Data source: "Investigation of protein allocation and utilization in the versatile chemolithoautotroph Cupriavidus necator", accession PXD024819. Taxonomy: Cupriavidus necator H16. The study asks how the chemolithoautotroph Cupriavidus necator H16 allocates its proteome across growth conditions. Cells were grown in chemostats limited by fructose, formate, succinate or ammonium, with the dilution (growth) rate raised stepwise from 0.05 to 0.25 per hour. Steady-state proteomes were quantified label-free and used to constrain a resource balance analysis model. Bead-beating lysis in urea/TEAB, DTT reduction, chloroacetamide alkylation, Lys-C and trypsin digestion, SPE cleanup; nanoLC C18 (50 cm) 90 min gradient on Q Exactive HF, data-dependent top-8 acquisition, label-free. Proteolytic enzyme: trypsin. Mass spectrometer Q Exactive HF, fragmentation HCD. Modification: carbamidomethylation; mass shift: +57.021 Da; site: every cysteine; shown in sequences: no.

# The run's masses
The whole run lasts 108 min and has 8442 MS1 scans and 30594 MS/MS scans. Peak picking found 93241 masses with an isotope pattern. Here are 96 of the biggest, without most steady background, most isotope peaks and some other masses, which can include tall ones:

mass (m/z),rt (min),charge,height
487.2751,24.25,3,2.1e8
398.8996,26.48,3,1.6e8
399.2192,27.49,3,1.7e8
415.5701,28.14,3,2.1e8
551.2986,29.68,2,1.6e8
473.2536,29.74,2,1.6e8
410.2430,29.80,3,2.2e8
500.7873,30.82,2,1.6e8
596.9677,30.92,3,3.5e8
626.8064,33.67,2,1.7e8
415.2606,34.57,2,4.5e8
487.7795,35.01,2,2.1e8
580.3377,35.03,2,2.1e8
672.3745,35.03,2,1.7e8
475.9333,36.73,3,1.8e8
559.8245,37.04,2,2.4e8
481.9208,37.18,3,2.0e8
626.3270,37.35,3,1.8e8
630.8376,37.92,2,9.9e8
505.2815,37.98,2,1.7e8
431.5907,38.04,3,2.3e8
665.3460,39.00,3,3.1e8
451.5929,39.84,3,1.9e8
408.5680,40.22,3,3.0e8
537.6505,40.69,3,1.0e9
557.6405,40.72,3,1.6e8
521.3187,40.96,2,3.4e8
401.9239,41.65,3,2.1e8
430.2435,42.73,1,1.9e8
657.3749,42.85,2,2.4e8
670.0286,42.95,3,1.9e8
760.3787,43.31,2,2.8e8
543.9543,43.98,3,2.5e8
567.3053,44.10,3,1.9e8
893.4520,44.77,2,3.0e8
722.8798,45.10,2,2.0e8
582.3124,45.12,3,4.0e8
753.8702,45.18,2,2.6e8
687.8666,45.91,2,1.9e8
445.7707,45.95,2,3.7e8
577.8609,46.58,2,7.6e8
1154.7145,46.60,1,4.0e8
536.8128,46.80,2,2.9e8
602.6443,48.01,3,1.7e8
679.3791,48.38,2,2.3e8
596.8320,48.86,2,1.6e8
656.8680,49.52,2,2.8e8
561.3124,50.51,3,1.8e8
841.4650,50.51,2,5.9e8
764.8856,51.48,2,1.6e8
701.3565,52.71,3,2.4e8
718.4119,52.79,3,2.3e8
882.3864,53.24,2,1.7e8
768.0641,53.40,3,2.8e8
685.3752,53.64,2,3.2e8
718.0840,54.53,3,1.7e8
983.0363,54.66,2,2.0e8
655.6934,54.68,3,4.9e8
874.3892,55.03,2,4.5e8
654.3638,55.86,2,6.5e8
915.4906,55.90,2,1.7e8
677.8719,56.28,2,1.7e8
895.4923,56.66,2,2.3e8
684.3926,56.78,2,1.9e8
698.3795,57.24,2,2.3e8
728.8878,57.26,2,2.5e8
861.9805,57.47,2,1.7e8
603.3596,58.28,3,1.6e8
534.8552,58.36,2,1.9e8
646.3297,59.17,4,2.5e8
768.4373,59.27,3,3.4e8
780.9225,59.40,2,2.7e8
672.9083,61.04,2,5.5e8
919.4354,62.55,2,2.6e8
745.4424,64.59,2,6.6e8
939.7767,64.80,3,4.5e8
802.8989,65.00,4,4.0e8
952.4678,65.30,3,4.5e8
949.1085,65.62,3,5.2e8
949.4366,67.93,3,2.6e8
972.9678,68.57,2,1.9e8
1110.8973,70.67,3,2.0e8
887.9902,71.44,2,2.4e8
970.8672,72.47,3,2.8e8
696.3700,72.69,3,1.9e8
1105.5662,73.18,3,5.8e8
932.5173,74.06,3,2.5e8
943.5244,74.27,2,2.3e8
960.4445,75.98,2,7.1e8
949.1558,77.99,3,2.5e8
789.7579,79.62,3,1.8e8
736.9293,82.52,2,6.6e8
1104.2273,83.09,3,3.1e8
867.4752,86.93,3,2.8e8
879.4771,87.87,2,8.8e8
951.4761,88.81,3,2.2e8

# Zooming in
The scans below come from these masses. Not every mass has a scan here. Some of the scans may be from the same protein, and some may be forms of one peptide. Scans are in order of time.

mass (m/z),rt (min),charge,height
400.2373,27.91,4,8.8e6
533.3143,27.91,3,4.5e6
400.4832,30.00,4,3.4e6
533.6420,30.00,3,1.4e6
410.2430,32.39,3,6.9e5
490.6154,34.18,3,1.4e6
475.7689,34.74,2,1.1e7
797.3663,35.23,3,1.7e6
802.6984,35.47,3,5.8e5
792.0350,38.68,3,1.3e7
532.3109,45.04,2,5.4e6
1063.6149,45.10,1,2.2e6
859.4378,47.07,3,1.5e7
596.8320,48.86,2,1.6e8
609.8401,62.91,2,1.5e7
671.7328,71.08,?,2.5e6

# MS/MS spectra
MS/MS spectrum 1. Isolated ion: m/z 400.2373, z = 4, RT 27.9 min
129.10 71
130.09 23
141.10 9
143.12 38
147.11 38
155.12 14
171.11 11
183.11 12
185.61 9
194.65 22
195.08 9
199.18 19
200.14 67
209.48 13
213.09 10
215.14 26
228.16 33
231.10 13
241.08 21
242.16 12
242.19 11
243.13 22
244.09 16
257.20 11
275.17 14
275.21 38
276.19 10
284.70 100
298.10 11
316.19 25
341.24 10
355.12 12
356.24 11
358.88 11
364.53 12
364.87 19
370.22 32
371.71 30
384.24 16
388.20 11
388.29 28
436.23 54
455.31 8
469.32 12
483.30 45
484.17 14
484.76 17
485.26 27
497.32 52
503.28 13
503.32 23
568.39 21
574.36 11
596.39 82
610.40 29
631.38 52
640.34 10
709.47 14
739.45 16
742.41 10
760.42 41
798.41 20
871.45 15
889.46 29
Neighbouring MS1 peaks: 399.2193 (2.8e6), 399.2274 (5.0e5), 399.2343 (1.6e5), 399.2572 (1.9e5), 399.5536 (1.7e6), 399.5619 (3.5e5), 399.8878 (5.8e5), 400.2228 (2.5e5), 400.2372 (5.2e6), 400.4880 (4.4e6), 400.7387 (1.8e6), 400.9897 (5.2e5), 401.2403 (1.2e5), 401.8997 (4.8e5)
Peak labels:
  129.10 y1-H2O
  130.09 y1-NH3
  147.11 y1
  185.61 b3²⁺
  194.65 y3²⁺
  215.14 int. IE-CO
  242.16 b4²⁺
  242.19 int. IK
  243.13 int. IE
  244.09 int. GAD
  257.20 y2-H2O
  275.21 y2
  316.19 y6²⁺
  370.22 b3
  371.71 y7-H2O²⁺
  384.24 int. NRL
  388.29 y3
  436.23 y8-H2O²⁺
  455.31 a4
  483.30 b4
  485.26 int. LIEE
  497.32 int. NRLL
  503.32 y4
  568.39 a5
  574.36 y5
  596.39 b5
  631.38 y6
  709.47 b6
  742.41 y7-H2O
  760.42 y7
  871.45 y8-H2O
  889.46 y8
Possible peptides:
* VNRLLIEEGADIKK | firm, 99%
Source protein: Succinate--CoA ligase [ADP-forming] subunit beta (sucC, Q0KE75)
Another precursor seems to contribute: NIGISAHIDAGK, 3+, precursor 399.22. Ions: y3 275.17, y5 503.28, y6 640.34, y8 798.41

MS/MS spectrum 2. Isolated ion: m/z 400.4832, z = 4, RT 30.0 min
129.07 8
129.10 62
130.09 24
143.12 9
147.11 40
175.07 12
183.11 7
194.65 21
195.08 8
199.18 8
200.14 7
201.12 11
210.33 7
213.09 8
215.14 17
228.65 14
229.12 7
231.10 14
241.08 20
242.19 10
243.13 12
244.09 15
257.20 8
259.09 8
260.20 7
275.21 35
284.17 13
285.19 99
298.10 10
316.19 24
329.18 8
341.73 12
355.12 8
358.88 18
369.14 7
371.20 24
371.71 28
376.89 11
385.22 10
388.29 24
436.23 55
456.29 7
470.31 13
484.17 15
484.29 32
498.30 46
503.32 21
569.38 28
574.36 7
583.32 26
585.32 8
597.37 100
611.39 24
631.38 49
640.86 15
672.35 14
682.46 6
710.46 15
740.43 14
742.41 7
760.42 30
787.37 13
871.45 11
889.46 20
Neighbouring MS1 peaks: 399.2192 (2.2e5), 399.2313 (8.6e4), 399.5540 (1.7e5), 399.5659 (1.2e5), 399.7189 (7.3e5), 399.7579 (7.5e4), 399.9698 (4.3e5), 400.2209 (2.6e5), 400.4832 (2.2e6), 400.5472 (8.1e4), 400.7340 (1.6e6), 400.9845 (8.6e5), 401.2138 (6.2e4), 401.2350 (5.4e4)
Relative to scan 1, this peptide measures about 0.98 Da heavier. The peaks in common include scan 1's y3, y3²⁺, y4, y5, y6, y6²⁺, y7 and y8. Shifted by that mass: that scan's b3 to 371.20, b4 to 484.29, b5 to 597.37, b6 to 710.46.
Peak labels:
  129.07 int. GA
  129.10 y1-H2O
  130.09 y1-NH3
  147.11 y1
  194.65 y3²⁺
  201.12 int. DI-CO
  215.14 int. IE-CO
  229.12 int. DI
  231.10 int. EE-CO
  241.08 int. EE-H2O
  242.19 int. IK
  243.13 int. IE
  244.09 int. GAD
  257.20 y2-H2O
  259.09 int. EE
  275.21 y2
  316.19 y6²⁺
  371.20 b3
  371.71 y7-H2O²⁺
  385.22 int. N[Deamidated]RL
  388.29 y3
  436.23 y8-H2O²⁺
  456.29 a4
  484.29 b4
  498.30 int. N[Deamidated]RLL
  503.32 y4
  569.38 a5
  574.36 y5
  597.37 b5
  631.38 y6
  682.46 a6
  710.46 b6
  742.41 y7-H2O
  760.42 y7
  871.45 y8-H2O
  889.46 y8
Possible peptides:
* VN[Deamidated]RLLIEEGADIKK | firm, 98%
Source protein: Succinate--CoA ligase [ADP-forming] subunit beta (sucC, Q0KE75)

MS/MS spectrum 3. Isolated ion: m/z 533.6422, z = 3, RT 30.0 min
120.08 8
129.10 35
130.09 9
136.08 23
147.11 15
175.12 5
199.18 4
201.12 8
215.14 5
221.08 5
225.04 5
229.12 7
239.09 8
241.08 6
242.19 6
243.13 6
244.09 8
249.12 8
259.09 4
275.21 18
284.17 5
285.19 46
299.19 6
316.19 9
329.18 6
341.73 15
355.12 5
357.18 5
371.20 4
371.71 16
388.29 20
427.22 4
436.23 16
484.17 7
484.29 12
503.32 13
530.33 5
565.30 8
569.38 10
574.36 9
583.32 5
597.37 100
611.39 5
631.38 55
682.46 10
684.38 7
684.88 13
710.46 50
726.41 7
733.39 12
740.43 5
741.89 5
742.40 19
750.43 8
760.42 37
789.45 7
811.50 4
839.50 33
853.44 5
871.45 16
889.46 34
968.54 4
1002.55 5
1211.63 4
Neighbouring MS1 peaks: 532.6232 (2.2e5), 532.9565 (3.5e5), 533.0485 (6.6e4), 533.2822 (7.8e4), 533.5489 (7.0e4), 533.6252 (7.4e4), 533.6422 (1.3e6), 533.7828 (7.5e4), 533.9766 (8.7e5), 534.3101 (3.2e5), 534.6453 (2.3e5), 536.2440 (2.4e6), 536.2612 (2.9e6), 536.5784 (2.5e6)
Same neutral mass as scan 2, at another charge and at about the same time. Recurring here: that scan's y2, y3, y4, y5, y6, y6²⁺, y7 and y8.
Peak labels:
  129.10 y1-H2O
  130.09 y1-NH3
  147.11 y1
  201.12 int. DI-CO
  215.14 int. IE-CO
  229.12 int. DI
  241.08 int. EE-H2O
  242.19 int. IK
  243.13 int. IE
  244.09 int. GAD
  259.09 int. EE
  275.21 y2
  299.19 b5²⁺
  316.19 y6²⁺
  357.18 int. GADI
  371.20 b3
  371.71 y7-H2O²⁺
  388.29 y3
  436.23 y8-H2O²⁺
  484.29 b4
  503.32 y4
  569.38 a5
  574.36 y5
  597.37 b5
  631.38 y6
  682.46 a6
  710.46 b6
  750.43 y13²⁺
  760.42 y7
  811.50 a7
  839.50 b7
  871.45 y8-H2O
  889.46 y8
  968.54 b8
  1002.55 y9
  1211.63 b11
Possible peptides:
* VN[Deamidated]RLLIEEGADIKK | firm, 99%
Source protein: Succinate--CoA ligase [ADP-forming] subunit beta (sucC, Q0KE75)

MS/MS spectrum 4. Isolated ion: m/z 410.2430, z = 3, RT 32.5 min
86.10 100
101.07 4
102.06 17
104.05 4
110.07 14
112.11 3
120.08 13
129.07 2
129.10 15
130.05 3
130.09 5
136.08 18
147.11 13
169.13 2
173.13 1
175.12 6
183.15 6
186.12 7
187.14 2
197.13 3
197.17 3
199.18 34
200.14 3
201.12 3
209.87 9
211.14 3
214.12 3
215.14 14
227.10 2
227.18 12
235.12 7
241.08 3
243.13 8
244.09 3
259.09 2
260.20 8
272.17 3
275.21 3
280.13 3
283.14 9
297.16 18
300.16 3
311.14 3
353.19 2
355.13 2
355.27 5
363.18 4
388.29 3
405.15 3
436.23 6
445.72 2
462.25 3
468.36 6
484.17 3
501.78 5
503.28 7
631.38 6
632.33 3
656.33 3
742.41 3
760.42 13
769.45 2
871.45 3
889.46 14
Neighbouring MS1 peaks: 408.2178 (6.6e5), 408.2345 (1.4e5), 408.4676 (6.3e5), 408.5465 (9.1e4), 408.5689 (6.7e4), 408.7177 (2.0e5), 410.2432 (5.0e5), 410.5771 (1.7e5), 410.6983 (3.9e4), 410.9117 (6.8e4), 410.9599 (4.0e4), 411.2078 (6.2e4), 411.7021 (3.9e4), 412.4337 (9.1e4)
Relative to scan 1, this peptide measures about 369.21 Da lighter. Shared peaks include scan 1's y1, y2, y3, y6, y7 and y8. Moved by the same mass: scan 1's b5 to 227.18 (b2 here).
Peak labels:
  86.10 immonium L/I
  101.07 int. GA-CO
  102.06 immonium E
  129.07 int. GA
  129.10 y1-H2O
  130.09 y1-NH3
  147.11 y1
  199.18 a2
  215.14 int. IE-CO
  227.18 b2
  241.08 int. EE-H2O
  243.13 int. IE
  244.09 int. GAD
  259.09 int. EE
  275.21 y2
  300.16 int. ADI
  388.29 y3
  436.23 y8-H2O²⁺
  501.78 y9²⁺
  631.38 y6
  742.41 y7-H2O
  760.42 y7
  871.45 y8-H2O
  889.46 y8
Possible peptides:
* LLIEEGADIKK | firm, 99%
Source protein: Succinate--CoA ligase [ADP-forming] subunit beta (sucC, Q0KE75)

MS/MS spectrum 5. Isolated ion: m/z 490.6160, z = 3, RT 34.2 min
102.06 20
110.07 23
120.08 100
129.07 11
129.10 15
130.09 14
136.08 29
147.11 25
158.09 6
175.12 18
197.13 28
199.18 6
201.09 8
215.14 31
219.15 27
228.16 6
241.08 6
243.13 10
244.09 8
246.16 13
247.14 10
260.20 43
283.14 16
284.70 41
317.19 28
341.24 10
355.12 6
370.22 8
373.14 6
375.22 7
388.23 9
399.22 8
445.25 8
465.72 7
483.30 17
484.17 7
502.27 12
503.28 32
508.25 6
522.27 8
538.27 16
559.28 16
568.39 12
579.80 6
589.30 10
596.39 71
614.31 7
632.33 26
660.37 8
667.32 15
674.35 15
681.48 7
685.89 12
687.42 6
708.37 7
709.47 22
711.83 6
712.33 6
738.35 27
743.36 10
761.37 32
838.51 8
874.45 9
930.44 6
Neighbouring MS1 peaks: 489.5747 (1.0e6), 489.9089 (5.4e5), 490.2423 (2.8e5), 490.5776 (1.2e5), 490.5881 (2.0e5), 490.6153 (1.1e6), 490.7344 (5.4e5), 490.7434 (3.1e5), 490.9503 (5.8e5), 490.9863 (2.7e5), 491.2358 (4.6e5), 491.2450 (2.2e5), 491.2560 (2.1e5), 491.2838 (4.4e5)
Relative to scan 1, the neutral mass is about 128.09 Da lighter. Recurring here: that scan's b3, b4, b5, b6 and y1. Shifted by that mass: scan 1's y3 to 260.20 (y2 here), y4 to 375.22 (y3 here), y6 to 503.28 (y5 here), y7 to 632.33 (y6 here), y8 to 761.37 (y7 here).
Peak labels:
  102.06 immonium E
  129.10 y1-H2O
  130.09 y1-NH3
  147.11 y1
  244.09 int. GAD
  260.20 y2
  370.22 b3
  373.14 int. EGAD
  375.22 y3
  483.30 b4
  503.28 y5
  568.39 a5
  596.39 b5
  614.31 y6-H2O
  632.33 y6
  681.48 a6
  685.89 y12²⁺
  709.47 b6
  743.36 y7-H2O
  761.37 y7
  838.51 b7
  874.45 y8
Possible peptides:
* VNRLLIEEGADIK | firm, 99%
Source protein: Succinate--CoA ligase [ADP-forming] subunit beta (sucC, Q0KE75)

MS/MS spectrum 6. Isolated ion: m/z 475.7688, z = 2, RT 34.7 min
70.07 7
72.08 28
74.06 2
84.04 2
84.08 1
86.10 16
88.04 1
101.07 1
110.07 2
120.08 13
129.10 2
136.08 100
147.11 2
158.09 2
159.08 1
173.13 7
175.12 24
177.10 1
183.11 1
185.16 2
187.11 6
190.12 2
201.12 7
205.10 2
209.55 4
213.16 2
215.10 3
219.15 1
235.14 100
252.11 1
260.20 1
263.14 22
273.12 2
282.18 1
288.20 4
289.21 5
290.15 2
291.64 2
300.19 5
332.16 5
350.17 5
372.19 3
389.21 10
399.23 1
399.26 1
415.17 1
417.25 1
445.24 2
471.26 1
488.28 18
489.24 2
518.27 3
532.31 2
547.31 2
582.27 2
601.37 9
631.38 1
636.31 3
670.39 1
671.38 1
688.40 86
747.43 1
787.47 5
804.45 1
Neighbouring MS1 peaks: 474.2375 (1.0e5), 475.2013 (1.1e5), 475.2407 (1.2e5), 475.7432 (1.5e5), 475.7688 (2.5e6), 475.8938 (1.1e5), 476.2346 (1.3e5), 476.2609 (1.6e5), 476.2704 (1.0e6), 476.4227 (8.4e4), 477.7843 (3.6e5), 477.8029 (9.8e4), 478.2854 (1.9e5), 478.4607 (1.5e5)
Peak labels:
  72.08 immonium V
  86.10 immonium L/I
  88.04 immonium D
  136.08 immonium Y
  158.09 y1-NH3
  173.13 int. SL-CO
  175.12 y1
  183.11 int. SL-H2O
  185.16 int. LV-CO
  187.11 int. VS
  201.12 int. SL
  213.16 int. LV
  215.10 int. VD
  235.14 a2
  263.14 b2
  273.12 y2-NH3
  282.18 int. VSL-H2O
  290.15 y2
  300.19 int. VSL
  332.16 b3-H2O
  350.17 b3
  372.19 y3-NH3
  389.21 y3
  399.26 int. VSLV
  445.24 b4-H2O
  471.26 y4-NH3
  488.28 y4
  601.37 y5
  670.39 y6-H2O
  671.38 y6-NH3
  688.40 y6
  787.47 y7
Possible peptides:
* YVSLVVDR | firm, 99%
Source protein: Succinate--CoA ligase [ADP-forming] subunit beta (sucC, Q0KE75)

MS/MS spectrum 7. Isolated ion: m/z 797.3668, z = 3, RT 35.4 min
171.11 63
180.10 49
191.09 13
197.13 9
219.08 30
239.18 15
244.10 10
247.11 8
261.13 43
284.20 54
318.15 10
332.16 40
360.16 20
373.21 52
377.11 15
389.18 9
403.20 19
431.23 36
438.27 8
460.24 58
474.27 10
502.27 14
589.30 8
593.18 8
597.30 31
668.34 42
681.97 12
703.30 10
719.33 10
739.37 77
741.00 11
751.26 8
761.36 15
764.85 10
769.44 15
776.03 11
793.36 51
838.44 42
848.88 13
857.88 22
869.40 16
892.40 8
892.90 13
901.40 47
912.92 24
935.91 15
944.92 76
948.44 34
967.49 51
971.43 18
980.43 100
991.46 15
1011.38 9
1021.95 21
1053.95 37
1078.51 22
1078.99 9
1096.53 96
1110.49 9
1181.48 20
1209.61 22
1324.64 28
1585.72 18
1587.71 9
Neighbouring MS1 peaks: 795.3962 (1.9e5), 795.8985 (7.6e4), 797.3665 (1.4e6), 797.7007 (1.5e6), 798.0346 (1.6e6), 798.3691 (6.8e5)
Peak labels:
  171.11 b2
  191.09 int. M[Oxidation]A-CO
  219.08 int. M[Oxidation]A
  261.13 int. LM[Oxidation]
  284.20 b3
  332.16 int. ALM[Oxidation]
  373.21 y3
  377.11 int. GGM[Oxidation]D
  403.20 int. ALM[Oxidation]A
  431.23 b4
  438.27 b5-CH4SO
  460.24 y4
  474.27 a5
  502.27 b5
  589.30 b6
  597.30 y5
  668.34 y6
  739.37 y7
  761.36 y15-CH4SO²⁺
  764.85 y14²⁺
  776.03 precursor-CH4SO³⁺
  793.36 y15²⁺
  838.44 y8
  848.88 y16-H2O²⁺
  857.88 y16²⁺
  869.40 y17-CH4SO²⁺
  892.40 y17-H2O²⁺
  892.90 y17-H2O²⁺ M+1
  901.40 y17²⁺
  912.92 y18-CH4SO²⁺
  935.91 y18-H2O²⁺
  944.92 y18²⁺
  948.44 y19-CH4SO²⁺
  967.49 y9
  971.43 y19-H2O²⁺
  980.43 y19²⁺
  1021.95 y20-CH4SO²⁺
  1053.95 y20²⁺
  1078.51 y10-H2O
  1096.53 y10
  1110.49 y21²⁺
  1181.48 b12
  1209.61 y11
  1324.64 y12
  1585.72 y15
Possible peptides:
* VALM[Oxidation]ASSEGGM[Oxidation]DIEEVAAHSPEK | firm, 99%
Source protein: Succinate--CoA ligase [ADP-forming] subunit beta (sucC, Q0KE75)

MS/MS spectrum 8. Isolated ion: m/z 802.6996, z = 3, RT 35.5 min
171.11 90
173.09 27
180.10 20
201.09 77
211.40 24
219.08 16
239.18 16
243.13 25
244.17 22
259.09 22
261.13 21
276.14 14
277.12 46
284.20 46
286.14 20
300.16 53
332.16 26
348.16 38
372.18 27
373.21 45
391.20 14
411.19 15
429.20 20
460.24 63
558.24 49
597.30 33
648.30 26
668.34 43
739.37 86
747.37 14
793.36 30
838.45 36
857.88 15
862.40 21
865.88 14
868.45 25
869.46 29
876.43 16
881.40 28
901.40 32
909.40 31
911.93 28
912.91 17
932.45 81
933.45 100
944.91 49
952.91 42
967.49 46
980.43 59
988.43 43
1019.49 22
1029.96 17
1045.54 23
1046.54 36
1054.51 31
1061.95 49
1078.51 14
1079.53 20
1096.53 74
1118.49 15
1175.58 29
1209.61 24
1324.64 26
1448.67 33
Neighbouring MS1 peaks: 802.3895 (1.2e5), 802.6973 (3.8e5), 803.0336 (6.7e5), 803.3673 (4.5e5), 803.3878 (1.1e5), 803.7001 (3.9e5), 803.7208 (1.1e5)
Compared with scan 7, the neutral mass is about 16.00 Da heavier. The peaks in common include scan 7's y5, y6, y7, y8, y9, y10, y11 and y12. Shifted by that mass, divided by the ion's charge: that scan's y16²⁺ to 865.88, y17²⁺ to 909.40, y18²⁺ to 952.91, y19²⁺ to 988.43, y20²⁺ to 1061.95.
Peak labels:
  171.11 b2
  284.20 b3
  300.16 int. EVA
  332.16 int. ALM[Oxidation]
  372.18 int. IEE
  373.21 y3
  429.20 int. EEVA
  460.24 y4
  597.30 y5
  668.34 y6
  739.37 y7
  838.45 y8
  862.40 b9
  865.88 y16²⁺
  909.40 y17²⁺
  952.91 y18²⁺
  967.49 y9
  988.43 y19²⁺
  1029.96 y20-CH4SO²⁺
  1061.95 y20²⁺
  1078.51 y10-H2O
  1096.53 y10
  1118.49 y21²⁺
  1209.61 y11
  1324.64 y12
Possible peptides:
* VALM[Oxidation]ASSEGGM[Dioxidation]DIEEVAAHSPEK | good, 85%
Source protein: Succinate--CoA ligase [ADP-forming] subunit beta (sucC, Q0KE75)

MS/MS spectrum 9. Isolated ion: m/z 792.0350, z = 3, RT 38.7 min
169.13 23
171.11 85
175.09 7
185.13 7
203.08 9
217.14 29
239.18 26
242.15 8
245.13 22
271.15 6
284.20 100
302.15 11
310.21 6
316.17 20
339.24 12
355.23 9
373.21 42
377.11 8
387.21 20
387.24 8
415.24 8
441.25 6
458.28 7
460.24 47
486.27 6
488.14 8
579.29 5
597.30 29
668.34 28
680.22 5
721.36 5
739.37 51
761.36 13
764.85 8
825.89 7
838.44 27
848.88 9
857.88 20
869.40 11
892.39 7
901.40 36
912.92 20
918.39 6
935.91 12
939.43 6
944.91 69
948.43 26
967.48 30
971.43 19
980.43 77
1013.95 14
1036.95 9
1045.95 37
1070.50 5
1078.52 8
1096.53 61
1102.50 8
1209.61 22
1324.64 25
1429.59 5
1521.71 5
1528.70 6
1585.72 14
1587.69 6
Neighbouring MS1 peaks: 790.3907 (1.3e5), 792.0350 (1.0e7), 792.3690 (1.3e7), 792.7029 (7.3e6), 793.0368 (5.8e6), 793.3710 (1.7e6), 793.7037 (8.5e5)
Compared with scan 7, the neutral mass is about 16.00 Da lighter. Recurring here: that scan's y11, y12, y14²⁺, y15, y16²⁺, y17²⁺, y18²⁺ and y19²⁺. Moved by the same mass, divided by the ion's charge: that scan's b4 to 415.24, b5 to 486.27, y20²⁺ to 1045.95, y21²⁺ to 1102.50.
Peak labels:
  171.11 b2
  175.09 int. MA-CO
  185.13 int. AL
  203.08 int. MA
  217.14 int. LM-CO
  242.15 int. VAA
  245.13 int. LM
  284.20 b3
  316.17 int. ALM
  373.21 y3
  377.11 int. GGM[Oxidation]D
  387.21 int. ALMA
  387.24 a4
  415.24 b4
  458.28 a5
  460.24 y4
  486.27 b5
  579.29 y5-H2O
  597.30 y5
  668.34 y6
  721.36 y7-H2O
  739.37 y7
  764.85 y14²⁺
  825.89 y16-CH4SO²⁺
  838.44 y8
  848.88 y16-H2O²⁺
  857.88 y16²⁺
  869.40 y17-CH4SO²⁺
  892.39 y17-H2O²⁺
  901.40 y17²⁺
  912.92 y18-CH4SO²⁺
  935.91 y18-H2O²⁺
  944.91 y18²⁺
  948.43 y19-CH4SO²⁺
  967.48 y9
  971.43 y19-H2O²⁺
  980.43 y19²⁺
  1013.95 y20-CH4SO²⁺
  1036.95 y20-H2O²⁺
  1045.95 y20²⁺
  1070.50 y21-CH4SO²⁺
  1078.52 y10-H2O
  1096.53 y10
  1102.50 y21²⁺
  1209.61 y11
  1324.64 y12
  1521.71 y15-CH4SO
  1528.70 y14
  1585.72 y15
Possible peptides:
* VALMASSEGGM[Oxidation]DIEEVAAHSPEK | firm, 99%
Source protein: Succinate--CoA ligase [ADP-forming] subunit beta (sucC, Q0KE75)

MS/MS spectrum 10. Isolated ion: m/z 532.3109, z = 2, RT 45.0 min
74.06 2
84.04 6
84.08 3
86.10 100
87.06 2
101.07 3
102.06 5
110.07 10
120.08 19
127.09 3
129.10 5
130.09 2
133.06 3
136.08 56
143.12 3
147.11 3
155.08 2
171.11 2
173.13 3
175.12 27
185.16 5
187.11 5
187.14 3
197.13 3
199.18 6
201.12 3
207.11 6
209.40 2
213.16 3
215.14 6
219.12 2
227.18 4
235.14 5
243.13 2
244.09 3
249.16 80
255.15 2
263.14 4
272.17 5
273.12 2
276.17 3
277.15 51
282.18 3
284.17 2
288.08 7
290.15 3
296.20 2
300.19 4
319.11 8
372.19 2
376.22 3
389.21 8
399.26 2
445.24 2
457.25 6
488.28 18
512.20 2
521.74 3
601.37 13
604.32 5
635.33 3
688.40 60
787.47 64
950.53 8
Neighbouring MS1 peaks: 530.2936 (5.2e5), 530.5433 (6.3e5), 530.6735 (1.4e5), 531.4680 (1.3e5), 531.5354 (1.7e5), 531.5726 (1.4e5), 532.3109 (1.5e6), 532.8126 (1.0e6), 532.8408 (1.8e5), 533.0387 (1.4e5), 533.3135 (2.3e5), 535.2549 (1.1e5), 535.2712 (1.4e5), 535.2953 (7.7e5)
Relative to scan 6, the neutral mass is about 113.08 Da heavier. The peaks in common include scan 6's y1, y2, y3, y4, y5, y6 and y7. Moved by the same mass: scan 6's b2 to 376.22 (b3 here).
Peak labels:
  86.10 immonium L/I
  136.08 immonium Y
  173.13 int. SL-CO
  175.12 y1
  185.16 int. LV-CO
  187.11 int. VS
  201.12 int. SL
  213.16 int. LV
  235.14 int. YV-CO
  249.16 a2
  263.14 int. YV
  273.12 y2-NH3
  277.15 b2
  282.18 int. VSL-H2O
  290.15 y2
  300.19 int. VSL
  372.19 y3-NH3
  376.22 b3
  389.21 y3
  399.26 int. VSLV
  445.24 b4-H2O
  488.28 y4
  601.37 y5
  688.40 y6
  787.47 y7
  950.53 y8
Possible peptides:
* LYVSLVVDR | firm, 99%
Source protein: Succinate--CoA ligase [ADP-forming] subunit beta (sucC, Q0KE75)

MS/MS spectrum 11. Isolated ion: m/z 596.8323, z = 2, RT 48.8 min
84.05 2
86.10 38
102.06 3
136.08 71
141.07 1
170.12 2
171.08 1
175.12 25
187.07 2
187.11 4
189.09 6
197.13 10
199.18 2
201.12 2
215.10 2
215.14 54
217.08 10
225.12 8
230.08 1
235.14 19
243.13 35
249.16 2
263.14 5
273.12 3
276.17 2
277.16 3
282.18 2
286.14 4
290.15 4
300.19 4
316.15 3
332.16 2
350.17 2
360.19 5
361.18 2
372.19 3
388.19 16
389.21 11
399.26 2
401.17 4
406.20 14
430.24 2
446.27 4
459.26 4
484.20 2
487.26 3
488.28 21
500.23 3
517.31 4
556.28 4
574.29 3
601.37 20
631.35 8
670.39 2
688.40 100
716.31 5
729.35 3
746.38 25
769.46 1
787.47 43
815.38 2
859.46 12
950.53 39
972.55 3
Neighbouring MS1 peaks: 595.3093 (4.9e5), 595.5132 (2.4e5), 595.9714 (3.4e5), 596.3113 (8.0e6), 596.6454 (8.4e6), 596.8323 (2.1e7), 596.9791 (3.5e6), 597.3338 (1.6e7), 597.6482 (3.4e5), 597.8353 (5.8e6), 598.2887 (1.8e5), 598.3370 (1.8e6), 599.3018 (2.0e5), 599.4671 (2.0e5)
Against scan 10, this peptide measures about 129.04 Da heavier. The peaks in common include that scan's y1, y2, y3, y4, y5, y6, y7 and y8. Moved by the same mass: that scan's b2 to 406.20 (b3 here).
Peak labels:
  84.05 immonium E-H2O
  86.10 immonium L/I
  102.06 a1
  136.08 immonium Y
  175.12 y1
  187.11 int. VS
  201.12 int. SL
  215.10 int. VD
  215.14 a2
  225.12 b2-H2O
  235.14 int. YV-CO
  243.13 b2
  249.16 int. LY-CO
  263.14 int. YV
  273.12 y2-NH3
  277.16 int. LY
  282.18 int. VSL-H2O
  290.15 y2
  300.19 int. VSL
  332.16 int. YVS-H2O
  350.17 int. YVS
  372.19 y3-NH3
  388.19 b3-H2O
  389.21 y3
  399.26 int. VSLV
  406.20 b3
  487.26 b4-H2O
  488.28 y4
  574.29 b5-H2O
  601.37 y5
  670.39 y6-H2O
  688.40 y6
  769.46 y7-H2O
  787.47 y7
  950.53 y8
Possible peptides:
* ELYVSLVVDR | firm, 99%
Source protein: Succinate--CoA ligase [ADP-forming] subunit beta (sucC, Q0KE75)

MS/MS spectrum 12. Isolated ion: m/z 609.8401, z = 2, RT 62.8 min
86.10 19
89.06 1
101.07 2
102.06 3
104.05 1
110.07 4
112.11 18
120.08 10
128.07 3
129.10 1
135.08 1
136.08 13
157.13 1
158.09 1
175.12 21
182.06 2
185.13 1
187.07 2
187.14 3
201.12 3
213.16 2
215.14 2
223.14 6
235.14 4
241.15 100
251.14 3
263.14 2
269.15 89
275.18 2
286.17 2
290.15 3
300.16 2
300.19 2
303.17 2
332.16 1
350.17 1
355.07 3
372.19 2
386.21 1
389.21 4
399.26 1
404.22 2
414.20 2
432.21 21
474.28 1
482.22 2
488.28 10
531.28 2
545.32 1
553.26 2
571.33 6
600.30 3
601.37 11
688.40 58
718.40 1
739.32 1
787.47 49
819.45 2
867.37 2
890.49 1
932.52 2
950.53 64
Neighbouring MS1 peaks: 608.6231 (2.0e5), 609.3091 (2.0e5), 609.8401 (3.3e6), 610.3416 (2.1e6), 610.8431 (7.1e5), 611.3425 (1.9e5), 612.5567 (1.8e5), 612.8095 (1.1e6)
Relative to scan 11, this peptide measures about 26.02 Da heavier. Recurring here: that scan's y1, y2, y3, y4, y5, y6, y7 and y8. Shifted by that mass: scan 11's b2 to 269.15, b3 to 432.21.
Peak labels:
  86.10 immonium L/I
  102.06 immonium E
  128.07 a1
  136.08 immonium Y
  158.09 y1-NH3
  175.12 y1
  201.12 int. SL
  213.16 int. LV
  235.14 int. YV-CO
  241.15 a2
  251.14 b2-H2O
  263.14 int. YV
  269.15 b2
  290.15 y2
  300.19 int. VSL
  332.16 int. YVS-H2O
  350.17 int. YVS
  372.19 y3-NH3
  389.21 y3
  399.26 int. VSLV
  404.22 a3
  414.20 b3-H2O
  432.21 b3
  488.28 y4
  531.28 b4
  600.30 b5-H2O
  601.37 y5
  688.40 y6
  787.47 y7
  932.52 y8-H2O
  950.53 y8
Possible peptides:
* [Delta:H(2)C(2)]-ELYVSLVVDR | fair, 65%
Source protein: Succinate--CoA ligase [ADP-forming] subunit beta (sucC, Q0KE75), if the peptide is right

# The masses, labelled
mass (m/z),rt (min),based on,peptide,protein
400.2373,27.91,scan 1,VNRLLIEEGADIKK,sucC
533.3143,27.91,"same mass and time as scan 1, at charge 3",VNRLLIEEGADIKK,sucC
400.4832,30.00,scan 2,VN[Deamidated]RLLIEEGADIKK,sucC
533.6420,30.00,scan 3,VN[Deamidated]RLLIEEGADIKK,sucC
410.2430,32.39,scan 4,LLIEEGADIKK,sucC
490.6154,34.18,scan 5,VNRLLIEEGADIK,sucC
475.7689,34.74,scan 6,YVSLVVDR,sucC
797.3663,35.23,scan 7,VALM[Oxidation]ASSEGGM[Oxidation]DIEEVAAHSPEK,sucC
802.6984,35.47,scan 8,VALM[Oxidation]ASSEGGM[Dioxidation]DIEEVAAHSPEK,sucC
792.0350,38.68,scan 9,VALMASSEGGM[Oxidation]DIEEVAAHSPEK,sucC
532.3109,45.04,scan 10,LYVSLVVDR,sucC
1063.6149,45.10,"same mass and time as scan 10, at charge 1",LYVSLVVDR,sucC
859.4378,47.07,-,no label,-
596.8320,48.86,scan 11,ELYVSLVVDR,sucC
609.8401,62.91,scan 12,[Delta:H(2)C(2)]-ELYVSLVVDR (uncertain),"sucC, if the peptide is right"
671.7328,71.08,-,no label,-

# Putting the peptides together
- Scans 1, 2, 3, 4, 5, 6, 7, 8, 9, 10 and 11: 7 peptides of Succinate--CoA ligase [ADP-forming] subunit beta (sucC, Q0KE75). These scans cover residues 93-116 and 121-143 of its 388 residues. Scan 12 may belong here too.